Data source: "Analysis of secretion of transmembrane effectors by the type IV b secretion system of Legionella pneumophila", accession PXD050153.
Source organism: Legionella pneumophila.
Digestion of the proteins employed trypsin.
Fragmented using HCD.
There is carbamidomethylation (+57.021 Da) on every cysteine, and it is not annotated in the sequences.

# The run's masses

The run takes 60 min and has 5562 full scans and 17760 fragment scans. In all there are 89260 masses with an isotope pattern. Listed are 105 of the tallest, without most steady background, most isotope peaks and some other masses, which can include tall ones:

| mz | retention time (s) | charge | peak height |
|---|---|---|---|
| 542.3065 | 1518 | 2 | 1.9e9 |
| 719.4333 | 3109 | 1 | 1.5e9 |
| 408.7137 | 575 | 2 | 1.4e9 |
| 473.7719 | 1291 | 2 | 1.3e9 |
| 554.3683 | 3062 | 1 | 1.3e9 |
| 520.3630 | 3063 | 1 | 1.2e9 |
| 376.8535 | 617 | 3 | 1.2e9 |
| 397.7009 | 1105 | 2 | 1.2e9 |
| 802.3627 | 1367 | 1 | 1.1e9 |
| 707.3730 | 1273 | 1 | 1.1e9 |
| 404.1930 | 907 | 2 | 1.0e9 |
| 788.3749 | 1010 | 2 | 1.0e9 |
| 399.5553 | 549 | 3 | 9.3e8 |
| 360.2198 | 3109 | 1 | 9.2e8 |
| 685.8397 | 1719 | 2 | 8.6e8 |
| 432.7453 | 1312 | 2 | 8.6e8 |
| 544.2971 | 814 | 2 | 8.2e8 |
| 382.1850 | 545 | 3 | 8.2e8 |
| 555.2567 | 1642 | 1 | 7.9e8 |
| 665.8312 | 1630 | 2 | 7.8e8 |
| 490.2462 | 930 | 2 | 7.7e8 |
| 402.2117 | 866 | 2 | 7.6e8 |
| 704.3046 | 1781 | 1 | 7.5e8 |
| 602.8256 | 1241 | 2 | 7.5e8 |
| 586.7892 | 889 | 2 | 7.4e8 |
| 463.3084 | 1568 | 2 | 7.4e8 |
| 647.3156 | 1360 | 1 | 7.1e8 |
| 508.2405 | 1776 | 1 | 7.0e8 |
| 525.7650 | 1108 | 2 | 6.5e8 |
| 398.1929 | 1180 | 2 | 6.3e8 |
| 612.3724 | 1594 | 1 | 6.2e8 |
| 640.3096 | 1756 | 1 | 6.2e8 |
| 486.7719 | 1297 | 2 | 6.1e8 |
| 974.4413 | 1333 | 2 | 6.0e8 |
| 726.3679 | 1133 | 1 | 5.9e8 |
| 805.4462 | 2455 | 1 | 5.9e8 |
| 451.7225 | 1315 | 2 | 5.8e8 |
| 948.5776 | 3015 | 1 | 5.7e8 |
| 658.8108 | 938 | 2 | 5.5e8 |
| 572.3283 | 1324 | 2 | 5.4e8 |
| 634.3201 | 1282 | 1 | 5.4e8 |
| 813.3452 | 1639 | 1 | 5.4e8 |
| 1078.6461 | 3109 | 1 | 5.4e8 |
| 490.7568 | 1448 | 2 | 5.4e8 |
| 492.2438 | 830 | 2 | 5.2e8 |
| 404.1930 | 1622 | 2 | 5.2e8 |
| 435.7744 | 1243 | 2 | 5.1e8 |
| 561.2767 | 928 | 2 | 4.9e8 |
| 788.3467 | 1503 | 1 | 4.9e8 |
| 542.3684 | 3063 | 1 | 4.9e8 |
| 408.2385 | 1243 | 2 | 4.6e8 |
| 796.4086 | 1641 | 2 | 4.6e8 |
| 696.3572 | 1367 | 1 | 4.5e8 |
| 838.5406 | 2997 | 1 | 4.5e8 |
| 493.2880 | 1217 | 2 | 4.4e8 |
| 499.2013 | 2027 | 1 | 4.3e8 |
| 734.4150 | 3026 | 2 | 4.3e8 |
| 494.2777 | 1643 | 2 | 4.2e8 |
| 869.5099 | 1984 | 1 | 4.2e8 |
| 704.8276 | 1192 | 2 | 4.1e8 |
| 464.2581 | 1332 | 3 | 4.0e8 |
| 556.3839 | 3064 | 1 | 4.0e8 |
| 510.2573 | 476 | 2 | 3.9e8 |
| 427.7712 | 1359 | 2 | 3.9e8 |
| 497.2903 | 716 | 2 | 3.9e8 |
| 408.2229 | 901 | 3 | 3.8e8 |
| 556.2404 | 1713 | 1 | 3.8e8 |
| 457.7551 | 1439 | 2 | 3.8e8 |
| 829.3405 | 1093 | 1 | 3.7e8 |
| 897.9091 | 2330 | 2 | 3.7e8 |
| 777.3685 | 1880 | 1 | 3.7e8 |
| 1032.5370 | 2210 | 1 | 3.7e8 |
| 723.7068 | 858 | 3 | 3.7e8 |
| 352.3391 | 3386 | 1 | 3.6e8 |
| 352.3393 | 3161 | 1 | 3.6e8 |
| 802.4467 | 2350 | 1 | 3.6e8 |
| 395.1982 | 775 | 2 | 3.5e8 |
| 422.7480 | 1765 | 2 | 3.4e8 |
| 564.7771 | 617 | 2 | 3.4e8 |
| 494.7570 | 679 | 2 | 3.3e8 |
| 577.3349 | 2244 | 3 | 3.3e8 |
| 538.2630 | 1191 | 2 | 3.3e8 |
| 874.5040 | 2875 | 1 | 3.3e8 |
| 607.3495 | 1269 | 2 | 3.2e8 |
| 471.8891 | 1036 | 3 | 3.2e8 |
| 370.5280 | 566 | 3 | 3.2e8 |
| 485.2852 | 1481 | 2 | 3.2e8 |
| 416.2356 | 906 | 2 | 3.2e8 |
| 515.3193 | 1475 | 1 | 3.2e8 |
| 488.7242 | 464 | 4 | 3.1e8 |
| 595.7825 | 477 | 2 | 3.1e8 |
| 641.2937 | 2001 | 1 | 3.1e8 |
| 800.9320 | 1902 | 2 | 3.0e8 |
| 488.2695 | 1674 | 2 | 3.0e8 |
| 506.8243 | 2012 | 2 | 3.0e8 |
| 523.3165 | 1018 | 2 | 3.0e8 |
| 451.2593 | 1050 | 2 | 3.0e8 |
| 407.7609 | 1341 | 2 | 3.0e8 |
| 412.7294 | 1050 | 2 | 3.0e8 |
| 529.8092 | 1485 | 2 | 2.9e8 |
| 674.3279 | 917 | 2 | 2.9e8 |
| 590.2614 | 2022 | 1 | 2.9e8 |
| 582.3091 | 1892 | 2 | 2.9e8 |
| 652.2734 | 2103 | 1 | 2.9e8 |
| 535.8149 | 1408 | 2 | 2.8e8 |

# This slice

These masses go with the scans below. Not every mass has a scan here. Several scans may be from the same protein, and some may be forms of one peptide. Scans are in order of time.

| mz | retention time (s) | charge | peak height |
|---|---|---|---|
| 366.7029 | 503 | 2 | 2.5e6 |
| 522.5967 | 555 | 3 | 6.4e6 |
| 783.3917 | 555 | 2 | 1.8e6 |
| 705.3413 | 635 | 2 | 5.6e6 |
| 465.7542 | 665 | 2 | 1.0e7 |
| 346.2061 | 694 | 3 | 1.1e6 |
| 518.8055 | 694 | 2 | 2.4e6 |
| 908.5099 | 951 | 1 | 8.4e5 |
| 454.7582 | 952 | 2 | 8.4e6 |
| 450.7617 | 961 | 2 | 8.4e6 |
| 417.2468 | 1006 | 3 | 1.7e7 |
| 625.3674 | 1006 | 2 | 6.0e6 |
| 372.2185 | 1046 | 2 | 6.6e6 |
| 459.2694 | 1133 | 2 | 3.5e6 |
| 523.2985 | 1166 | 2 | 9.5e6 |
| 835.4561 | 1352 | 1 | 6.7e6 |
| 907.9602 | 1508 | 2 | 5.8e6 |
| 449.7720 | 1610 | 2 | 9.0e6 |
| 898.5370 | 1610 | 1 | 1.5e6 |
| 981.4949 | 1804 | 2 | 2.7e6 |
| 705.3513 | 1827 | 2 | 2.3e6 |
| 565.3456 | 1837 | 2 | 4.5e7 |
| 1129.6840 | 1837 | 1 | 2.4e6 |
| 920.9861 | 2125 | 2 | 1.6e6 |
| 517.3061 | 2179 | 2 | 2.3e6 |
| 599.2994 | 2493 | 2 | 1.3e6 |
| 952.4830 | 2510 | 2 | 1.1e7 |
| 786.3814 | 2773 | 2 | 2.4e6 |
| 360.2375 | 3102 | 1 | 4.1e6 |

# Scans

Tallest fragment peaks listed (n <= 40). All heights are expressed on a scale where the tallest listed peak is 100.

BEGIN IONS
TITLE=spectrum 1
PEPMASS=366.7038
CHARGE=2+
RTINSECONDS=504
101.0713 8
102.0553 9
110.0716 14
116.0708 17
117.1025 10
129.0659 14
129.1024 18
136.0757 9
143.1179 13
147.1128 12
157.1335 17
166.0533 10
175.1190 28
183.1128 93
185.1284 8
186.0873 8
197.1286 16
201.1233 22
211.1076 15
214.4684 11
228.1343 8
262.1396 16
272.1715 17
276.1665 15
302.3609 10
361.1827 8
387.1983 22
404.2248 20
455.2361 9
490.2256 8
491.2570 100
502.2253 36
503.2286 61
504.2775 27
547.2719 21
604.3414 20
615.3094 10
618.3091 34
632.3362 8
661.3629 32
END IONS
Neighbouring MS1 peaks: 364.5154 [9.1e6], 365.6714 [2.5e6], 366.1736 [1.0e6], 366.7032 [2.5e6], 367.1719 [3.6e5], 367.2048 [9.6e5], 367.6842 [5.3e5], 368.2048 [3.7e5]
Top hit: AGLSTQR, 98%
Ions assigned: 175.1190 [y1], 404.2248 [y3], 491.2570 [y4], 604.3414 [y5], 661.3629 [y6], 129.0659 [b2], 387.1983 [y3-NH3], 101.0713 [a2]

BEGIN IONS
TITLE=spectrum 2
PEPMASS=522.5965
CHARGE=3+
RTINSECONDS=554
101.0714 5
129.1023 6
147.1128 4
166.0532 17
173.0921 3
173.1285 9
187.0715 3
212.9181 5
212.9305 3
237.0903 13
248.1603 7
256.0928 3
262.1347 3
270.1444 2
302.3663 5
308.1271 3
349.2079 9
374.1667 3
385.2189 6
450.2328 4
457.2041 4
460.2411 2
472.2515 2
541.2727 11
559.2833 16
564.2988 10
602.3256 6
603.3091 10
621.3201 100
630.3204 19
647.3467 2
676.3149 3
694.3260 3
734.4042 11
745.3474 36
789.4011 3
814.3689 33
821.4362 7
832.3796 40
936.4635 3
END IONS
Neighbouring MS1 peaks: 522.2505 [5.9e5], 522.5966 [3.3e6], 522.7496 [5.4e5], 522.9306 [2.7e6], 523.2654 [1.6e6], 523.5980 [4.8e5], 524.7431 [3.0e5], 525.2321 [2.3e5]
Top hit: RVESSADSIGSQTTK, 99%
Ions assigned: 147.1128 [y1], 248.1603 [y2], 349.2079 [y3], 564.2988 [y5], 621.3201 [y6], 734.4042 [y7], 821.4362 [y8], 936.4635 [y9], 385.2189 [b3], 472.2515 [b4], 559.2833 [b5], 630.3204 [b6], 745.3474 [b7], 832.3796 [b8], 129.1023 [y1-H2O], 460.2411 [y4-NH3], 603.3091 [y6-H2O], 541.2727 [b5-H2O], 814.3689 [b8-H2O], 602.3256 [a6], 187.0715 [AD internal], 374.1667 [GSQT internal], 101.0714 [immonium Q]

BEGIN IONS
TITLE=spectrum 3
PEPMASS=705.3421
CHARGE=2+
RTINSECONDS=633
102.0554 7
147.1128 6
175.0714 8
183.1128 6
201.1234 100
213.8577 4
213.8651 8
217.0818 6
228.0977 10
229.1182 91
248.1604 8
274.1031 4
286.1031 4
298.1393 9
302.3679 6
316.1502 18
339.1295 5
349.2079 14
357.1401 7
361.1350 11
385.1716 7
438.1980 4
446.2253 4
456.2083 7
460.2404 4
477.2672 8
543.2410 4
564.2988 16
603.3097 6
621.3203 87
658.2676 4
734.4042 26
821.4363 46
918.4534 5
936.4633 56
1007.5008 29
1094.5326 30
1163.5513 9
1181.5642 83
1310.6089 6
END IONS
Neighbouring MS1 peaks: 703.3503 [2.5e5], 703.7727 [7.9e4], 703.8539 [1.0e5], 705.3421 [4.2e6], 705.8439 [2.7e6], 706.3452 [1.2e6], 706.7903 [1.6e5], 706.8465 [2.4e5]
Against scan 2, this peptide measures about 156.10 Da lighter. The peaks in common include that scan's y1, y2, y3, y5, y6, y7, y8 and y9. Moved by the same mass: scan 2's b3 to 229.1182 (b2 here), b4 to 316.1502 (b3 here).
Top hit: VESSADSIGSQTTK, 99%
Ions assigned: 147.1128 [y1], 248.1604 [y2], 349.2079 [y3], 477.2672 [y4], 564.2988 [y5], 621.3203 [y6], 734.4042 [y7], 821.4363 [y8], 936.4633 [y9], 1007.5008 [y10], 1094.5326 [y11], 1181.5642 [y12], 1310.6089 [y13], 229.1182 [b2], 316.1502 [b3], 460.2404 [y4-NH3], 603.3097 [y6-H2O], 918.4534 [y9-H2O], 1163.5513 [y12-H2O], 298.1393 [b3-H2O], 385.1716 [b4-H2O], 456.2083 [b5-H2O], 658.2676 [b7-H2O], 201.1234 [a2], 175.0714 [SS internal], 217.0818 [ES internal], 274.1031 [SAD internal], 361.1350 [SSAD internal], 102.0554 [immonium E]

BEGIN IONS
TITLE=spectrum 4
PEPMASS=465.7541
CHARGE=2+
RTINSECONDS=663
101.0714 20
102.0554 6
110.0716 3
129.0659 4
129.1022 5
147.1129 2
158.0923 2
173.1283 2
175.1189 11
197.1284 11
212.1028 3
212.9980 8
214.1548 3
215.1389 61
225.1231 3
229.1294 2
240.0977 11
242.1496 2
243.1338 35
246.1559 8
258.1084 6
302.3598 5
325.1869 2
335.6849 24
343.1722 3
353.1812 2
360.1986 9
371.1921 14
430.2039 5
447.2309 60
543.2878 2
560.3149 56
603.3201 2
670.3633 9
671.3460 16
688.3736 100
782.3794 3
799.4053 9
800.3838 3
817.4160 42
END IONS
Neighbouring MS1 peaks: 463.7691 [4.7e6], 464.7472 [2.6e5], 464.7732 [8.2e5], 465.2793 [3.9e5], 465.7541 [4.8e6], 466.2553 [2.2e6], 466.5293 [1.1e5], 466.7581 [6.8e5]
Top hit: IEQLSNAR, 99%
Ions assigned: 175.1189 [y1], 246.1559 [y2], 360.1986 [y3], 447.2309 [y4], 560.3149 [y5], 688.3736 [y6], 817.4160 [y7], 243.1338 [b2], 371.1921 [b3], 158.0923 [y1-NH3], 229.1294 [y2-NH3], 343.1722 [y3-NH3], 430.2039 [y4-NH3], 543.2878 [y5-NH3], 670.3633 [y6-H2O], 671.3460 [y6-NH3], 335.6849 [y6-H2O++], 799.4053 [y7-H2O], 800.3838 [y7-NH3], 225.1231 [b2-H2O], 353.1812 [b3-H2O], 215.1389 [a2], 214.1548 [QL-CO internal], 240.0977 [EQ-H2O internal], 242.1496 [QL internal], 258.1084 [EQ internal], 101.0714 [immonium Q], 102.0554 [immonium E]

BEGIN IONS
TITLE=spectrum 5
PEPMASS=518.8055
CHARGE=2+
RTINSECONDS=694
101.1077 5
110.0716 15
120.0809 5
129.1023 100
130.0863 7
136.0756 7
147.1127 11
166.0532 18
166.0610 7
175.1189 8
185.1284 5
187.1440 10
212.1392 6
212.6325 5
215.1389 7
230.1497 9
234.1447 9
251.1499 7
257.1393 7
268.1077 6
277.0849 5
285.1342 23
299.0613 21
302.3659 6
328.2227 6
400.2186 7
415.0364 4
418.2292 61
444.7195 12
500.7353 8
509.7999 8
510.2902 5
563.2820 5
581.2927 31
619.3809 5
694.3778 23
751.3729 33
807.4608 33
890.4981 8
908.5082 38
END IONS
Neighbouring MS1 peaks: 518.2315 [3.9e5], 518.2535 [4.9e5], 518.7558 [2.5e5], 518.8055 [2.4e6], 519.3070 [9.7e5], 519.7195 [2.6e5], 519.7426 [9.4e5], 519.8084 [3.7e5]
Top hit: KTIIYPSSK, 99%
Ions assigned: 147.1127 [y1], 234.1447 [y2], 418.2292 [y4], 581.2927 [y5], 694.3778 [y6], 807.4608 [y7], 908.5082 [y8], 230.1497 [b2], 619.3809 [b5], 890.4981 [b8], 129.1023 [y1-H2O], 130.0863 [y1-NH3], 400.2186 [y4-H2O], 563.2820 [y5-H2O], 212.1392 [b2-H2O], 101.1077 [a1], 509.7999 [precursor-H2O++], 510.2902 [precursor-NH3++], 187.1440 [TI-CO internal], 215.1389 [TI internal], 328.2227 [TII internal], 136.0756 [immonium Y]

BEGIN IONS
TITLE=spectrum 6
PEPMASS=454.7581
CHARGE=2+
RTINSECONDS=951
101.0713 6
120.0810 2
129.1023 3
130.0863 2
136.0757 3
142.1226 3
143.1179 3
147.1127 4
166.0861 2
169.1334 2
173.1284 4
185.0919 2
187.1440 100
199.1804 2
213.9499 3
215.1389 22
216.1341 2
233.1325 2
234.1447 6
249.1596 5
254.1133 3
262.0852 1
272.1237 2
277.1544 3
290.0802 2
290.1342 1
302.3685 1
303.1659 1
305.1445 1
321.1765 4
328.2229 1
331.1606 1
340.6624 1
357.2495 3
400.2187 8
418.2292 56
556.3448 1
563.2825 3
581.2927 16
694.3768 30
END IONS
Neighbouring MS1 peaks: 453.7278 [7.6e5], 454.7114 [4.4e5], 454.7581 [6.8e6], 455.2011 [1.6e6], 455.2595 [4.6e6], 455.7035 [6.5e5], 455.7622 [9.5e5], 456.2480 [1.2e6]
Relative to scan 5, this peptide measures about 128.09 Da lighter. The peaks in common include that scan's y1, y2, y4, y5 and y6.
Top hit: TIIYPSSK, 99%
Ions assigned: 147.1127 [y1], 234.1447 [y2], 321.1765 [y3], 418.2292 [y4], 581.2927 [y5], 694.3768 [y6], 215.1389 [b2], 328.2229 [b3], 129.1023 [y1-H2O], 130.0863 [y1-NH3], 216.1341 [y2-H2O], 303.1659 [y3-H2O], 400.2187 [y4-H2O], 563.2825 [y5-H2O], 187.1440 [a2], 185.0919 [PS internal], 249.1596 [IY-CO internal], 254.1133 [PSS-H2O internal], 272.1237 [PSS internal], 277.1544 [IY internal], 136.0757 [immonium Y]

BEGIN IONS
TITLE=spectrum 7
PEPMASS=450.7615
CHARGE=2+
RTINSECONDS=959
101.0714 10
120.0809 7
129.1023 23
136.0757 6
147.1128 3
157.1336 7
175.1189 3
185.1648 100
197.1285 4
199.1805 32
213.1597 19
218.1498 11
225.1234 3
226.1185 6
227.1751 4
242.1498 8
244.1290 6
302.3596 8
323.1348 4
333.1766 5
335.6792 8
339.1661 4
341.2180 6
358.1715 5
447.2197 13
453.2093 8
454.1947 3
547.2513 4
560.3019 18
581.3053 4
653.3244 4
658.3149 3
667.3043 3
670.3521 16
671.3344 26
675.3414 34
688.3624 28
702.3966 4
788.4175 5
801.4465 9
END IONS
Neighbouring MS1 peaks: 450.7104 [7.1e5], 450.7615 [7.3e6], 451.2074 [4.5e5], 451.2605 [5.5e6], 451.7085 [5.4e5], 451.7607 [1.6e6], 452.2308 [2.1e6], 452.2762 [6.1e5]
Top hit: VIQLNDKA, 99%
Ions assigned: 218.1498 [y2], 333.1766 [y3], 447.2197 [y4], 560.3019 [y5], 688.3624 [y6], 801.4465 [y7], 213.1597 [b2], 341.2180 [b3], 670.3521 [y6-H2O], 671.3344 [y6-NH3], 335.6792 [y6-H2O++], 185.1648 [a2], 242.1498 [IQ internal], 244.1290 [DK internal], 358.1715 [NDK internal], 101.0714 [immonium Q]

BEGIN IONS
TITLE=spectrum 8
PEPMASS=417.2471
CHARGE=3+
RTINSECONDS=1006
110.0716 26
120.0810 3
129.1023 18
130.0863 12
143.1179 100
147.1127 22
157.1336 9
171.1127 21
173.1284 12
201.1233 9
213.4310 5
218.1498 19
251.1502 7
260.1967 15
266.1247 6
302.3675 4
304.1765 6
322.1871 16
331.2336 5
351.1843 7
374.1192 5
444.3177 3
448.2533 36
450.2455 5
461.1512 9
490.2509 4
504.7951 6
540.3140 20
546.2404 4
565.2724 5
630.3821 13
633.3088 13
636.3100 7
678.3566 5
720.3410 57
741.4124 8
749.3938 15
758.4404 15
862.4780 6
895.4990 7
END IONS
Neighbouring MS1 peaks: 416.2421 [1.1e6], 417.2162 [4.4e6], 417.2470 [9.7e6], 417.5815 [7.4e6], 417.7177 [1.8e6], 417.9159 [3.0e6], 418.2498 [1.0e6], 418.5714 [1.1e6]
Top hit: AVALHQGEIIAK, 99%
Ions assigned: 147.1127 [y1], 218.1498 [y2], 331.2336 [y3], 444.3177 [y4], 630.3821 [y6], 758.4404 [y7], 895.4990 [y8], 448.2533 [y8++], 504.7951 [y9++], 540.3140 [y10++], 171.1127 [b2], 129.1023 [y1-H2O], 130.0863 [y1-NH3], 201.1233 [y2-NH3], 741.4124 [y7-NH3], 143.1179 [a2], 251.1502 [LH internal], 266.1247 [HQ internal], 322.1871 [ALH internal], 450.2455 [ALHQ internal], 110.0716 [immonium H]

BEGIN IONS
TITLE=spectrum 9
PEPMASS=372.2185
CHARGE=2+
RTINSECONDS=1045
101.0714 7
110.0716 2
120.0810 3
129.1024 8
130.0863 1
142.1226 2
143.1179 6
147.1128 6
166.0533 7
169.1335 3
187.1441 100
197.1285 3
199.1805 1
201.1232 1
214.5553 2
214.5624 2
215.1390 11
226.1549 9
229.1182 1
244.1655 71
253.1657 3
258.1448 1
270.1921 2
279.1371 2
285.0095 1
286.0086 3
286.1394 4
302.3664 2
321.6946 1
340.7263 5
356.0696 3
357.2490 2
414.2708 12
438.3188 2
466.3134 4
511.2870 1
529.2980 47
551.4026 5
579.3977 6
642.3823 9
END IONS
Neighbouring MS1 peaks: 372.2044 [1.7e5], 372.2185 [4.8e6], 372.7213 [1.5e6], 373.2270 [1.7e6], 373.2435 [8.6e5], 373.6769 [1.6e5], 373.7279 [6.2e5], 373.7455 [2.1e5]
Top hit: TLDGLPK, 99%
Ions assigned: 147.1128 [y1], 244.1655 [y2], 357.2490 [y3], 414.2708 [y4], 529.2980 [y5], 642.3823 [y6], 321.6946 [y6++], 215.1390 [b2], 129.1024 [y1-H2O], 130.0863 [y1-NH3], 226.1549 [y2-H2O], 511.2870 [y5-H2O], 197.1285 [b2-H2O], 187.1441 [a2], 201.1232 [LD-CO internal], 229.1182 [LD internal], 286.1394 [LDG internal]

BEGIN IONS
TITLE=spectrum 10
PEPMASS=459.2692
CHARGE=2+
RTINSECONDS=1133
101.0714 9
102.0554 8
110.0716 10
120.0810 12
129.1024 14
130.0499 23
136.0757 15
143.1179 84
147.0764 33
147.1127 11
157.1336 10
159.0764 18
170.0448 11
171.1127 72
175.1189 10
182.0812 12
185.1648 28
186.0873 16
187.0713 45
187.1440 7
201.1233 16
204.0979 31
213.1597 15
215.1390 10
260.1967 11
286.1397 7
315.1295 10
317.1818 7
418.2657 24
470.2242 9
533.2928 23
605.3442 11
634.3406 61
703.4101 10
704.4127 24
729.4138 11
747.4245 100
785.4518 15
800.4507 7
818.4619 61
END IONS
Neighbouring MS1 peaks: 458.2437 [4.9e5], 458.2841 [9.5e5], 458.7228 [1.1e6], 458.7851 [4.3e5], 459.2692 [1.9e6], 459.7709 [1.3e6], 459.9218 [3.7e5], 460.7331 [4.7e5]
Top hit: VALTDGTLK, 99%
Ions assigned: 147.1127 [y1], 260.1967 [y2], 418.2657 [y4], 533.2928 [y5], 634.3406 [y6], 747.4245 [y7], 818.4619 [y8], 171.1127 [b2], 129.1024 [y1-H2O], 201.1233 [y4-NH3++], 729.4138 [y7-H2O], 800.4507 [y8-H2O], 143.1179 [a2], 159.0764 [GT internal], 187.1440 [LT-CO internal], 215.1390 [LT internal]

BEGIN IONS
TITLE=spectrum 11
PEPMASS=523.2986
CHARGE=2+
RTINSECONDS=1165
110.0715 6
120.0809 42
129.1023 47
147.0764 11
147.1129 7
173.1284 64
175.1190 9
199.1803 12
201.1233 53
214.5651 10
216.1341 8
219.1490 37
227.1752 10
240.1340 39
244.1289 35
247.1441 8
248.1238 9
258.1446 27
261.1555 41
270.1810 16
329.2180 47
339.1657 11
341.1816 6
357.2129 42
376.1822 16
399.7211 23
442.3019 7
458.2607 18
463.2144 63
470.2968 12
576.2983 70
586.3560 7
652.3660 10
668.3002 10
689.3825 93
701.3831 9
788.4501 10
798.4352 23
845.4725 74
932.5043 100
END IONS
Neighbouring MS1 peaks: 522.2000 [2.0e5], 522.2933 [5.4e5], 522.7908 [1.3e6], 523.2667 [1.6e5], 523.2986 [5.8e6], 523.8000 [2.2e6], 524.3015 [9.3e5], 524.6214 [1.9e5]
Top hit: ISGVIISDNK, 99%
Ions assigned: 147.1129 [y1], 261.1555 [y2], 376.1822 [y3], 463.2144 [y4], 576.2983 [y5], 689.3825 [y6], 788.4501 [y7], 845.4725 [y8], 932.5043 [y9], 201.1233 [b2], 258.1446 [b3], 357.2129 [b4], 470.2968 [b5], 129.1023 [y1-H2O], 244.1289 [y2-NH3], 240.1340 [b3-H2O], 173.1284 [a2], 329.2180 [a4], 442.3019 [a5], 199.1803 [II-CO internal], 227.1752 [II internal], 270.1810 [GVI internal]

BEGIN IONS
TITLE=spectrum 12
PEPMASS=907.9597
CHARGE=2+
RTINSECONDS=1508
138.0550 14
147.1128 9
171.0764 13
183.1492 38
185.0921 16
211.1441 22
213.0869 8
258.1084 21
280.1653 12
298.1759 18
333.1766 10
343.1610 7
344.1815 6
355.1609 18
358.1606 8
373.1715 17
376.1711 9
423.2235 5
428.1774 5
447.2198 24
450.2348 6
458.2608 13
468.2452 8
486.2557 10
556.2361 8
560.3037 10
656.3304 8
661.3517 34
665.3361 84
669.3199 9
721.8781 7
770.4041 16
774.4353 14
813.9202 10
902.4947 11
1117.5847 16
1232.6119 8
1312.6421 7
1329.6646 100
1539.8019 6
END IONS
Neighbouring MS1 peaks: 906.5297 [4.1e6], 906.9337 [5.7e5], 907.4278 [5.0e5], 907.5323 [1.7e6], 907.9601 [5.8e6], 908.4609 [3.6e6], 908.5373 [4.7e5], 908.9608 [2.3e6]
Top hit: STSPLPDSQQITINGEK, 99%
Ions assigned: 147.1128 [y1], 333.1766 [y3], 447.2198 [y4], 560.3037 [y5], 661.3517 [y6], 774.4353 [y7], 902.4947 [y8], 1117.5847 [y10], 1232.6119 [y11], 1329.6646 [y12], 665.3361 [y12++], 721.8781 [y13++], 1539.8019 [y14], 770.4041 [y14++], 813.9202 [y15++], 373.1715 [b4], 486.2557 [b5], 1312.6421 [y12-NH3], 656.3304 [y12-H2O++], 171.0764 [b2-H2O], 258.1084 [b3-H2O], 355.1609 [b4-H2O], 468.2452 [b5-H2O], 458.2608 [a5], 183.1492 [PL-CO internal], 185.0921 [SP internal], 211.1441 [PL internal], 213.0869 [PD internal], 280.1653 [SPL-H2O internal], 298.1759 [SPL internal], 423.2235 [PLPD internal], 428.1774 [PDSQ internal], 556.2361 [PDSQQ internal], 669.3199 [PDSQQI internal]

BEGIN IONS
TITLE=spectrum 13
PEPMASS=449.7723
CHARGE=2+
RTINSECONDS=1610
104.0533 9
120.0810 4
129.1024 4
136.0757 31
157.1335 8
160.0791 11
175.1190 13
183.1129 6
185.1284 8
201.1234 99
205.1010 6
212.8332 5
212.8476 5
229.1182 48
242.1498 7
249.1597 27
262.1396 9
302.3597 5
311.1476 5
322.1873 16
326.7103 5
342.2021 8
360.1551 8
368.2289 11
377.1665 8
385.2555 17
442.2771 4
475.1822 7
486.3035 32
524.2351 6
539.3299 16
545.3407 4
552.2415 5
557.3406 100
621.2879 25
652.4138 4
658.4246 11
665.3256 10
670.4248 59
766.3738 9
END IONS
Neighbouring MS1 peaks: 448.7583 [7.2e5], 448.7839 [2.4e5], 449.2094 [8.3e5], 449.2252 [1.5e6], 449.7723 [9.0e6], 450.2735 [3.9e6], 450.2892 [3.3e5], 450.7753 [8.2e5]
Top hit: DLIATPIR, 99%
Ions assigned: 175.1190 [y1], 385.2555 [y3], 486.3035 [y4], 557.3406 [y5], 670.4248 [y6], 229.1182 [b2], 342.2021 [b3], 368.2289 [y3-NH3], 539.3299 [y5-H2O], 652.4138 [y6-H2O], 326.7103 [y6-H2O++], 201.1234 [a2], 157.1335 [IA-CO internal], 185.1284 [IA internal]

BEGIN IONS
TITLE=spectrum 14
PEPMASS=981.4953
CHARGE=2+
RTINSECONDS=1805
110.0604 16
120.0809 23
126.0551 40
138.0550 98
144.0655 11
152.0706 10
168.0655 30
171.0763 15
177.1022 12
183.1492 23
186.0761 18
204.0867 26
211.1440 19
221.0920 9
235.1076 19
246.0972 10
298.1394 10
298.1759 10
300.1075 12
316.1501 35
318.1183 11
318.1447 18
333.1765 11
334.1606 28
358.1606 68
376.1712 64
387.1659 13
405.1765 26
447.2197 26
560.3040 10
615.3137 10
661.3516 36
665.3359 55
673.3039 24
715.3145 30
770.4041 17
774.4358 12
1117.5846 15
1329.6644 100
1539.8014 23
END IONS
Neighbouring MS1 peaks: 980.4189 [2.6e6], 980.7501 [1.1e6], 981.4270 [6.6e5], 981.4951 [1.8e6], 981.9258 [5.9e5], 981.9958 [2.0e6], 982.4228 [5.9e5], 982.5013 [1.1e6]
Against scan 12, this peptide measures about 147.07 Da heavier. Recurring here: that scan's y5, y6, y7, y10, y12, y12++, y14 and y14++.
Top hit: FSTSPLPDSQQITINGEK, 99%
Ions assigned: 333.1765 [y3], 447.2197 [y4], 560.3040 [y5], 661.3516 [y6], 774.4358 [y7], 1117.5846 [y10], 1329.6644 [y12], 665.3359 [y12++], 1539.8014 [y14], 770.4041 [y14++], 235.1076 [b2], 316.1501 [y3-NH3], 318.1447 [b3-H2O], 405.1765 [b4-H2O], 615.3137 [b6-H2O], 183.1492 [PL-CO internal], 211.1440 [PL internal], 298.1759 [SPL internal], 120.0809 [immonium F]

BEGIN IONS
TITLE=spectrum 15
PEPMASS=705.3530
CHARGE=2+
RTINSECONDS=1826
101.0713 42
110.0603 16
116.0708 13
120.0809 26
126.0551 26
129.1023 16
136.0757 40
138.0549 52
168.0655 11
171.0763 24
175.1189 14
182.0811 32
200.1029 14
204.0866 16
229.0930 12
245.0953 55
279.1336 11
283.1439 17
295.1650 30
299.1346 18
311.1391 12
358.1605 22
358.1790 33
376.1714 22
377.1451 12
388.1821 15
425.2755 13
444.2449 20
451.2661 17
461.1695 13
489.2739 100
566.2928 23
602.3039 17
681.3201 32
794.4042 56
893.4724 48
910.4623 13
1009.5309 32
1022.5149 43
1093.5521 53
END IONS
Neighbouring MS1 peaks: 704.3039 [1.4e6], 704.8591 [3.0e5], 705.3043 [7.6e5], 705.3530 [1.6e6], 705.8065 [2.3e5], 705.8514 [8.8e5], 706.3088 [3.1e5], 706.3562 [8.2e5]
Top hit: STQAEVIDDLYR, 99%
Ions assigned: 175.1189 [y1], 451.2661 [y3], 566.2928 [y4], 681.3201 [y5], 794.4042 [y6], 893.4724 [y7], 1022.5149 [y8], 1093.5521 [y9], 388.1821 [b4], 602.3039 [y10-H2O++], 171.0763 [b2-H2O], 299.1346 [b3-H2O], 101.0713 [immonium Q], 136.0757 [immonium Y]

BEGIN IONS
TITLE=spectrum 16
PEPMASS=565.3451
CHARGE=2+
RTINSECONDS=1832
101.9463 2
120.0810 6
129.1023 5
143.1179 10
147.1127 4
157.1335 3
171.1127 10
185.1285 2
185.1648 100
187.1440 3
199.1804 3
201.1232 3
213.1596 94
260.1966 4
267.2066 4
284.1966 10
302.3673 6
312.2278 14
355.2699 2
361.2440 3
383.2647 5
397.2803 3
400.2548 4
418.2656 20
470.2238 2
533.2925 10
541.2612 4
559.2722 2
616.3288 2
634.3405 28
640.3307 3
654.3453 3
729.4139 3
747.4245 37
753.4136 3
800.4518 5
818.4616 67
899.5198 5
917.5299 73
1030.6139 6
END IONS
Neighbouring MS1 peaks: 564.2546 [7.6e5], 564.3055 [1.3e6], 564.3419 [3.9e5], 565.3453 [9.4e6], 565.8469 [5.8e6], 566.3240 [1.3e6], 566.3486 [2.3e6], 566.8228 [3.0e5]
Compared with scan 10, this peptide measures about 212.15 Da heavier. Shared peaks include scan 10's y1, y2, y4, y5, y6, y7 and y8. Shifted by that mass: scan 10's b2 to 383.2647 (b4 here).
Top hit: VLVALTDGTLK, 99%
Ions assigned: 147.1127 [y1], 260.1966 [y2], 361.2440 [y3], 418.2656 [y4], 533.2925 [y5], 634.3405 [y6], 747.4245 [y7], 818.4616 [y8], 917.5299 [y9], 1030.6139 [y10], 213.1596 [b2], 312.2278 [b3], 383.2647 [b4], 129.1023 [y1-H2O], 400.2548 [y4-H2O], 616.3288 [y6-H2O], 729.4139 [y7-H2O], 800.4518 [y8-H2O], 899.5198 [y9-H2O], 185.1648 [a2], 355.2699 [a4], 143.1179 [VA-CO internal], 157.1335 [AL-CO internal], 171.1127 [VA internal], 185.1285 [AL internal], 284.1966 [LVA internal], 397.2803 [LVAL internal]

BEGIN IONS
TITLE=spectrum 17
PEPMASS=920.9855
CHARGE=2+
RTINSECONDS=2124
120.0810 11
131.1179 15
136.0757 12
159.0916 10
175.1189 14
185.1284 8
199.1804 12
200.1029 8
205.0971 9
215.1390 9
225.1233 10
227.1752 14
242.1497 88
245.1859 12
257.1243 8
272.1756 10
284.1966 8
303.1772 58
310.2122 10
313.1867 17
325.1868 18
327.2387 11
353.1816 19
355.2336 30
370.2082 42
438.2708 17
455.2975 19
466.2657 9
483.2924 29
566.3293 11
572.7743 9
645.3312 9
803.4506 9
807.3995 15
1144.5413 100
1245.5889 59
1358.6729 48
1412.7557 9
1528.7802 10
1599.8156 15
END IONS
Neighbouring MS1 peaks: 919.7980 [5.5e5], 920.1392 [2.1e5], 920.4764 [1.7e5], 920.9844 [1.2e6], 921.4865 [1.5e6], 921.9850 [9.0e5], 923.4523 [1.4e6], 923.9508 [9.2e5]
Top hit: IQAGIITPCELNIDQR, 99%
Ions assigned: 175.1189 [y1], 303.1772 [y2], 645.3312 [y5], 1144.5413 [y9], 572.7743 [y9++], 1245.5889 [y10], 1358.6729 [y11], 1528.7802 [y13], 1599.8156 [y14], 242.1497 [b2], 313.1867 [b3], 370.2082 [b4], 483.2924 [b5], 225.1233 [b2-NH3], 353.1816 [b4-NH3], 466.2657 [b5-NH3], 455.2975 [a5], 199.1804 [II-CO internal], 200.1029 [QA internal], 215.1390 [IT internal], 227.1752 [II internal], 257.1243 [QAG internal], 284.1966 [GII internal], 355.2336 [AGII internal]

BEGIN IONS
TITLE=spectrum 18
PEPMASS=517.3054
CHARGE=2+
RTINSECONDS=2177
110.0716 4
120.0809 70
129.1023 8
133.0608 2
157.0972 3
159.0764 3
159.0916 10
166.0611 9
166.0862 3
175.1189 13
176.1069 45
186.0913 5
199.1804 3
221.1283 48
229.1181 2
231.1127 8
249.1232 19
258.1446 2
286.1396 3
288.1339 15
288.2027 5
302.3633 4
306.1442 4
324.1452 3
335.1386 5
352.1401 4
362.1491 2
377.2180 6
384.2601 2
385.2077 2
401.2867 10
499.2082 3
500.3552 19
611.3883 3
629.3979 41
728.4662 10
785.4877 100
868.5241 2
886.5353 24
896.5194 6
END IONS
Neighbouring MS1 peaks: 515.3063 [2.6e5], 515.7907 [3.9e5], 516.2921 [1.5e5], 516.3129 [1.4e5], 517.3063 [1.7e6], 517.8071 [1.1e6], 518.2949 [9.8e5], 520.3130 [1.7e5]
Top hit: FTGVEVLLR, 99%
Ions assigned: 175.1189 [y1], 288.2027 [y2], 401.2867 [y3], 500.3552 [y4], 629.3979 [y5], 728.4662 [y6], 785.4877 [y7], 886.5353 [y8], 249.1232 [b2], 306.1442 [b3], 384.2601 [y3-NH3], 611.3883 [y5-H2O], 868.5241 [y8-H2O], 231.1127 [b2-H2O], 288.1339 [b3-H2O], 221.1283 [a2], 129.1023 [GV-CO internal], 157.0972 [GV internal], 159.0764 [TG internal], 229.1181 [VE internal], 258.1446 [TGV internal], 286.1396 [GVE internal], 385.2077 [GVEV internal], 120.0809 [immonium F]

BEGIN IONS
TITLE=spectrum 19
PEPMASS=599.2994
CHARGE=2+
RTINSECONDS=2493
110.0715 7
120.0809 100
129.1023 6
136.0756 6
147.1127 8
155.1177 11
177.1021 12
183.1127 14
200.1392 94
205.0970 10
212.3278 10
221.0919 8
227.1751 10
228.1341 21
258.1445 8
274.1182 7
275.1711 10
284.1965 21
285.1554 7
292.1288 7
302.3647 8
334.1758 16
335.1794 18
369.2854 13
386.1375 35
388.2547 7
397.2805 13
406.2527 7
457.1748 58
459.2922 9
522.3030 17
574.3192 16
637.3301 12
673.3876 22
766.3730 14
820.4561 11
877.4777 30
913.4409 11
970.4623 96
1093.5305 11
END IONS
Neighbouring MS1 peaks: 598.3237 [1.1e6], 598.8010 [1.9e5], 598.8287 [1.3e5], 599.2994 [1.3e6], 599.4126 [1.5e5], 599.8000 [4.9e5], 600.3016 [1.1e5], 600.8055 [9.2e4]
Top hit: NIGFEDFLSR, 99%
Ions assigned: 522.3030 [y4], 637.3301 [y5], 766.3730 [y6], 913.4409 [y7], 970.4623 [y8], 228.1341 [b2], 285.1554 [b3], 200.1392 [a2], 177.1021 [GF-CO internal], 205.0970 [GF internal], 120.0809 [immonium F]

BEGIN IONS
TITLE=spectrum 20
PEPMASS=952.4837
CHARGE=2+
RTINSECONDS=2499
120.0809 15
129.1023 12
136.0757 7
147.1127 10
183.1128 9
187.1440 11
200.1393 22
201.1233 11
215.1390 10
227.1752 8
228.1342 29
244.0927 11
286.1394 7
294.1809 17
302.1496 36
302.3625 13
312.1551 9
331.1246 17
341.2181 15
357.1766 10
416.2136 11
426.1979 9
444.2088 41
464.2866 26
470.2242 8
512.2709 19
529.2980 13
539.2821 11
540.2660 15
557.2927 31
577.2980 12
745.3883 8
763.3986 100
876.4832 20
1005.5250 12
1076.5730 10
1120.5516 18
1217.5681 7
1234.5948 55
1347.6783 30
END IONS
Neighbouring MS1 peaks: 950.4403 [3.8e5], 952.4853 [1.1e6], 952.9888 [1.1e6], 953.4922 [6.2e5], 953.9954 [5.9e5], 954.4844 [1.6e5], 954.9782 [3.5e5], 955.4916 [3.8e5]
Top hit: ISENLINDELPSDGIFK, 99%
Ions assigned: 147.1127 [y1], 294.1809 [y2], 464.2866 [y4], 763.3986 [y7], 876.4832 [y8], 1005.5250 [y9], 1120.5516 [y10], 1234.5948 [y11], 1347.6783 [y12], 201.1233 [b2], 444.2088 [b4], 557.2927 [b5], 129.1023 [y1-H2O], 745.3883 [y7-H2O], 1217.5681 [y11-NH3], 183.1128 [b2-H2O], 312.1551 [b3-H2O], 426.1979 [b4-H2O], 539.2821 [b5-H2O], 540.2660 [b5-NH3], 416.2136 [a4], 529.2980 [a5], 200.1393 [NL-CO internal], 227.1752 [LI internal], 228.1342 [NL internal], 244.0927 [EN internal], 286.1394 [DGI internal], 331.1246 [SEN internal], 341.2181 [NLI internal], 357.1766 [ENL internal], 470.2242 [PSDGI internal], 120.0809 [immonium F]

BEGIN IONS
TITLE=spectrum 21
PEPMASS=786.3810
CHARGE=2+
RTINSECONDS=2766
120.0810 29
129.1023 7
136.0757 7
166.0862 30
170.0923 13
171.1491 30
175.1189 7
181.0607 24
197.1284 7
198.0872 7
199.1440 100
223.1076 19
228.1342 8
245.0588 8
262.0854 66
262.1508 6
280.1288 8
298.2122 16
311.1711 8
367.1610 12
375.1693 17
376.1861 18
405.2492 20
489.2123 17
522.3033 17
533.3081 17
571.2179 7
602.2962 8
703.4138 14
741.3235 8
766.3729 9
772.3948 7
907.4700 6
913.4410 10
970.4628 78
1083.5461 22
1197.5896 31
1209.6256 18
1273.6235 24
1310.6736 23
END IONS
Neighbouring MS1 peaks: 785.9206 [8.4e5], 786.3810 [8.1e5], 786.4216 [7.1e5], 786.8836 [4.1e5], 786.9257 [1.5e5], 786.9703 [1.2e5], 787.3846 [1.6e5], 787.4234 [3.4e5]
Compared with scan 19, the neutral mass is about 374.16 Da heavier. The peaks in common include scan 19's y4, y6, y7 and y8. Moved by the same mass: that scan's b2 to 602.2962 (b5 here).
Top hit: NM(ox)LNIGFEDFLSR, 99%
Ions assigned: 175.1189 [y1], 262.1508 [y2], 522.3033 [y4], 766.3729 [y6], 913.4410 [y7], 970.4628 [y8], 1083.5461 [y9], 1197.5896 [y10], 1310.6736 [y11], 262.0854 [b2], 375.1693 [b3], 489.2123 [b4], 602.2962 [b5], 198.0872 [b2-CH4SO], 245.0588 [b2-NH3], 311.1711 [b3-CH4SO], 228.1342 [LN internal], 376.1861 [DFL internal], 120.0810 [immonium F]

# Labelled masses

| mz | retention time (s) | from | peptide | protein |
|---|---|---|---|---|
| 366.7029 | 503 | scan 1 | AGLSTQR | Cupin domain-containing protein (A0AAN2RTH5) |
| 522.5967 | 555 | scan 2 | RVESSADSIGSQTTK | MlaE family lipid ABC transporter permease subunit (A0AAN5T132) |
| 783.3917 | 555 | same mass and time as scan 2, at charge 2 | RVESSADSIGSQTTK | MlaE family lipid ABC transporter permease subunit (A0AAN5T132) |
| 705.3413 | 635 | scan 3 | VESSADSIGSQTTK | MlaE family lipid ABC transporter permease subunit (A0AAN5T132) |
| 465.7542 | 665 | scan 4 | IEQLSNAR | Cupin domain-containing protein (A0AAN2RTH5) |
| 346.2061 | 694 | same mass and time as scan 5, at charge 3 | KTIIYPSSK | Cupin domain-containing protein (A0AAN2RTH5) |
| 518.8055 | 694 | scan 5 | KTIIYPSSK | Cupin domain-containing protein (A0AAN2RTH5) |
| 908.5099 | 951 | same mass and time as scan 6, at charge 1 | TIIYPSSK | Cupin domain-containing protein (A0AAN2RTH5) |
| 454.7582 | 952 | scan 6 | TIIYPSSK | Cupin domain-containing protein (A0AAN2RTH5) |
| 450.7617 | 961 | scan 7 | VIQLNDKA | Cupin domain-containing protein (A0AAN2RTH5) |
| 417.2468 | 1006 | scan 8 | AVALHQGEIIAK | histidine kinase (A0AAN5PFK4) |
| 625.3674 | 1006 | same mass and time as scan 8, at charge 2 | AVALHQGEIIAK | histidine kinase (A0AAN5PFK4) |
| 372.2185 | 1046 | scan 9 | TLDGLPK | MlaE family lipid ABC transporter permease subunit (A0AAN5T132) |
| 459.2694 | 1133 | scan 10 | VALTDGTLK | Cupin domain-containing protein (A0AAN2RTH5) |
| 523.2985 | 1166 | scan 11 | ISGVIISDNK | EAL domain-containing protein (A0AAN5PEL2) |
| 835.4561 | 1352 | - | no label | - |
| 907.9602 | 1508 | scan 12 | STSPLPDSQQITINGEK | MlaE family lipid ABC transporter permease subunit (A0AAN5T132) |
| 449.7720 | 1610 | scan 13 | DLIATPIR | EAL domain-containing protein (A0AAN5PEL2) |
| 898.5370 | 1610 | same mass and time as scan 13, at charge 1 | DLIATPIR | EAL domain-containing protein (A0AAN5PEL2) |
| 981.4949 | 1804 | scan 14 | FSTSPLPDSQQITINGEK | MlaE family lipid ABC transporter permease subunit (A0AAN5T132) |
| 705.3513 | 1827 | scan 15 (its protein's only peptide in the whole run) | STQAEVIDDLYR | FUSC family protein (A0A2S6F964) (rests on one peptide) |
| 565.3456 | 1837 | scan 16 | VLVALTDGTLK | Cupin domain-containing protein (A0AAN2RTH5) |
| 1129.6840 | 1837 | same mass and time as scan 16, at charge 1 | VLVALTDGTLK | Cupin domain-containing protein (A0AAN2RTH5) |
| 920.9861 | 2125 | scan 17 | IQAGIITPCELNIDQR | histidine kinase (A0AAN5PFK4) |
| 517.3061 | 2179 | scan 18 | FTGVEVLLR | EAL domain-containing protein (A0AAN5PEL2) |
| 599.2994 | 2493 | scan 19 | NIGFEDFLSR | MlaE family lipid ABC transporter permease subunit (A0AAN5T132) |
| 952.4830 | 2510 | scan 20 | ISENLINDELPSDGIFK | histidine kinase (A0AAN5PFK4) |
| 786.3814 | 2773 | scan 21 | NM(ox)LNIGFEDFLSR | MlaE family lipid ABC transporter permease subunit (A0AAN5T132) |
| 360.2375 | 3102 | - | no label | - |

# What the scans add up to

- Scans 1, 4, 5, 6, 7, 10 and 16: 7 peptides of Cupin domain-containing protein (O6C86_12890, A0AAN2RTH5). These scans cover residues 24-38, 43-51, 64-74 and 118-125 of its 125 residues.
- Scans 2, 3, 9, 12, 14, 19 and 21: 7 peptides of MlaE family lipid ABC transporter permease subunit (JBJ86_09745, A0AAN5T132). These scans cover residues 27-33, 35-52, 289-301 and 335-349 of its 374 residues.
- Scans 8, 17 and 20: 3 peptides of histidine kinase (JBJ86_01475, A0AAN5PFK4). These scans cover residues 109-125, 337-352 and 435-446 of its 464 residues.
- Scans 11, 13 and 18: 3 peptides of EAL domain-containing protein (JBJ86_01315, A0AAN5PEL2). These scans cover residues 100-109, 122-129 and 308-316 of its 532 residues.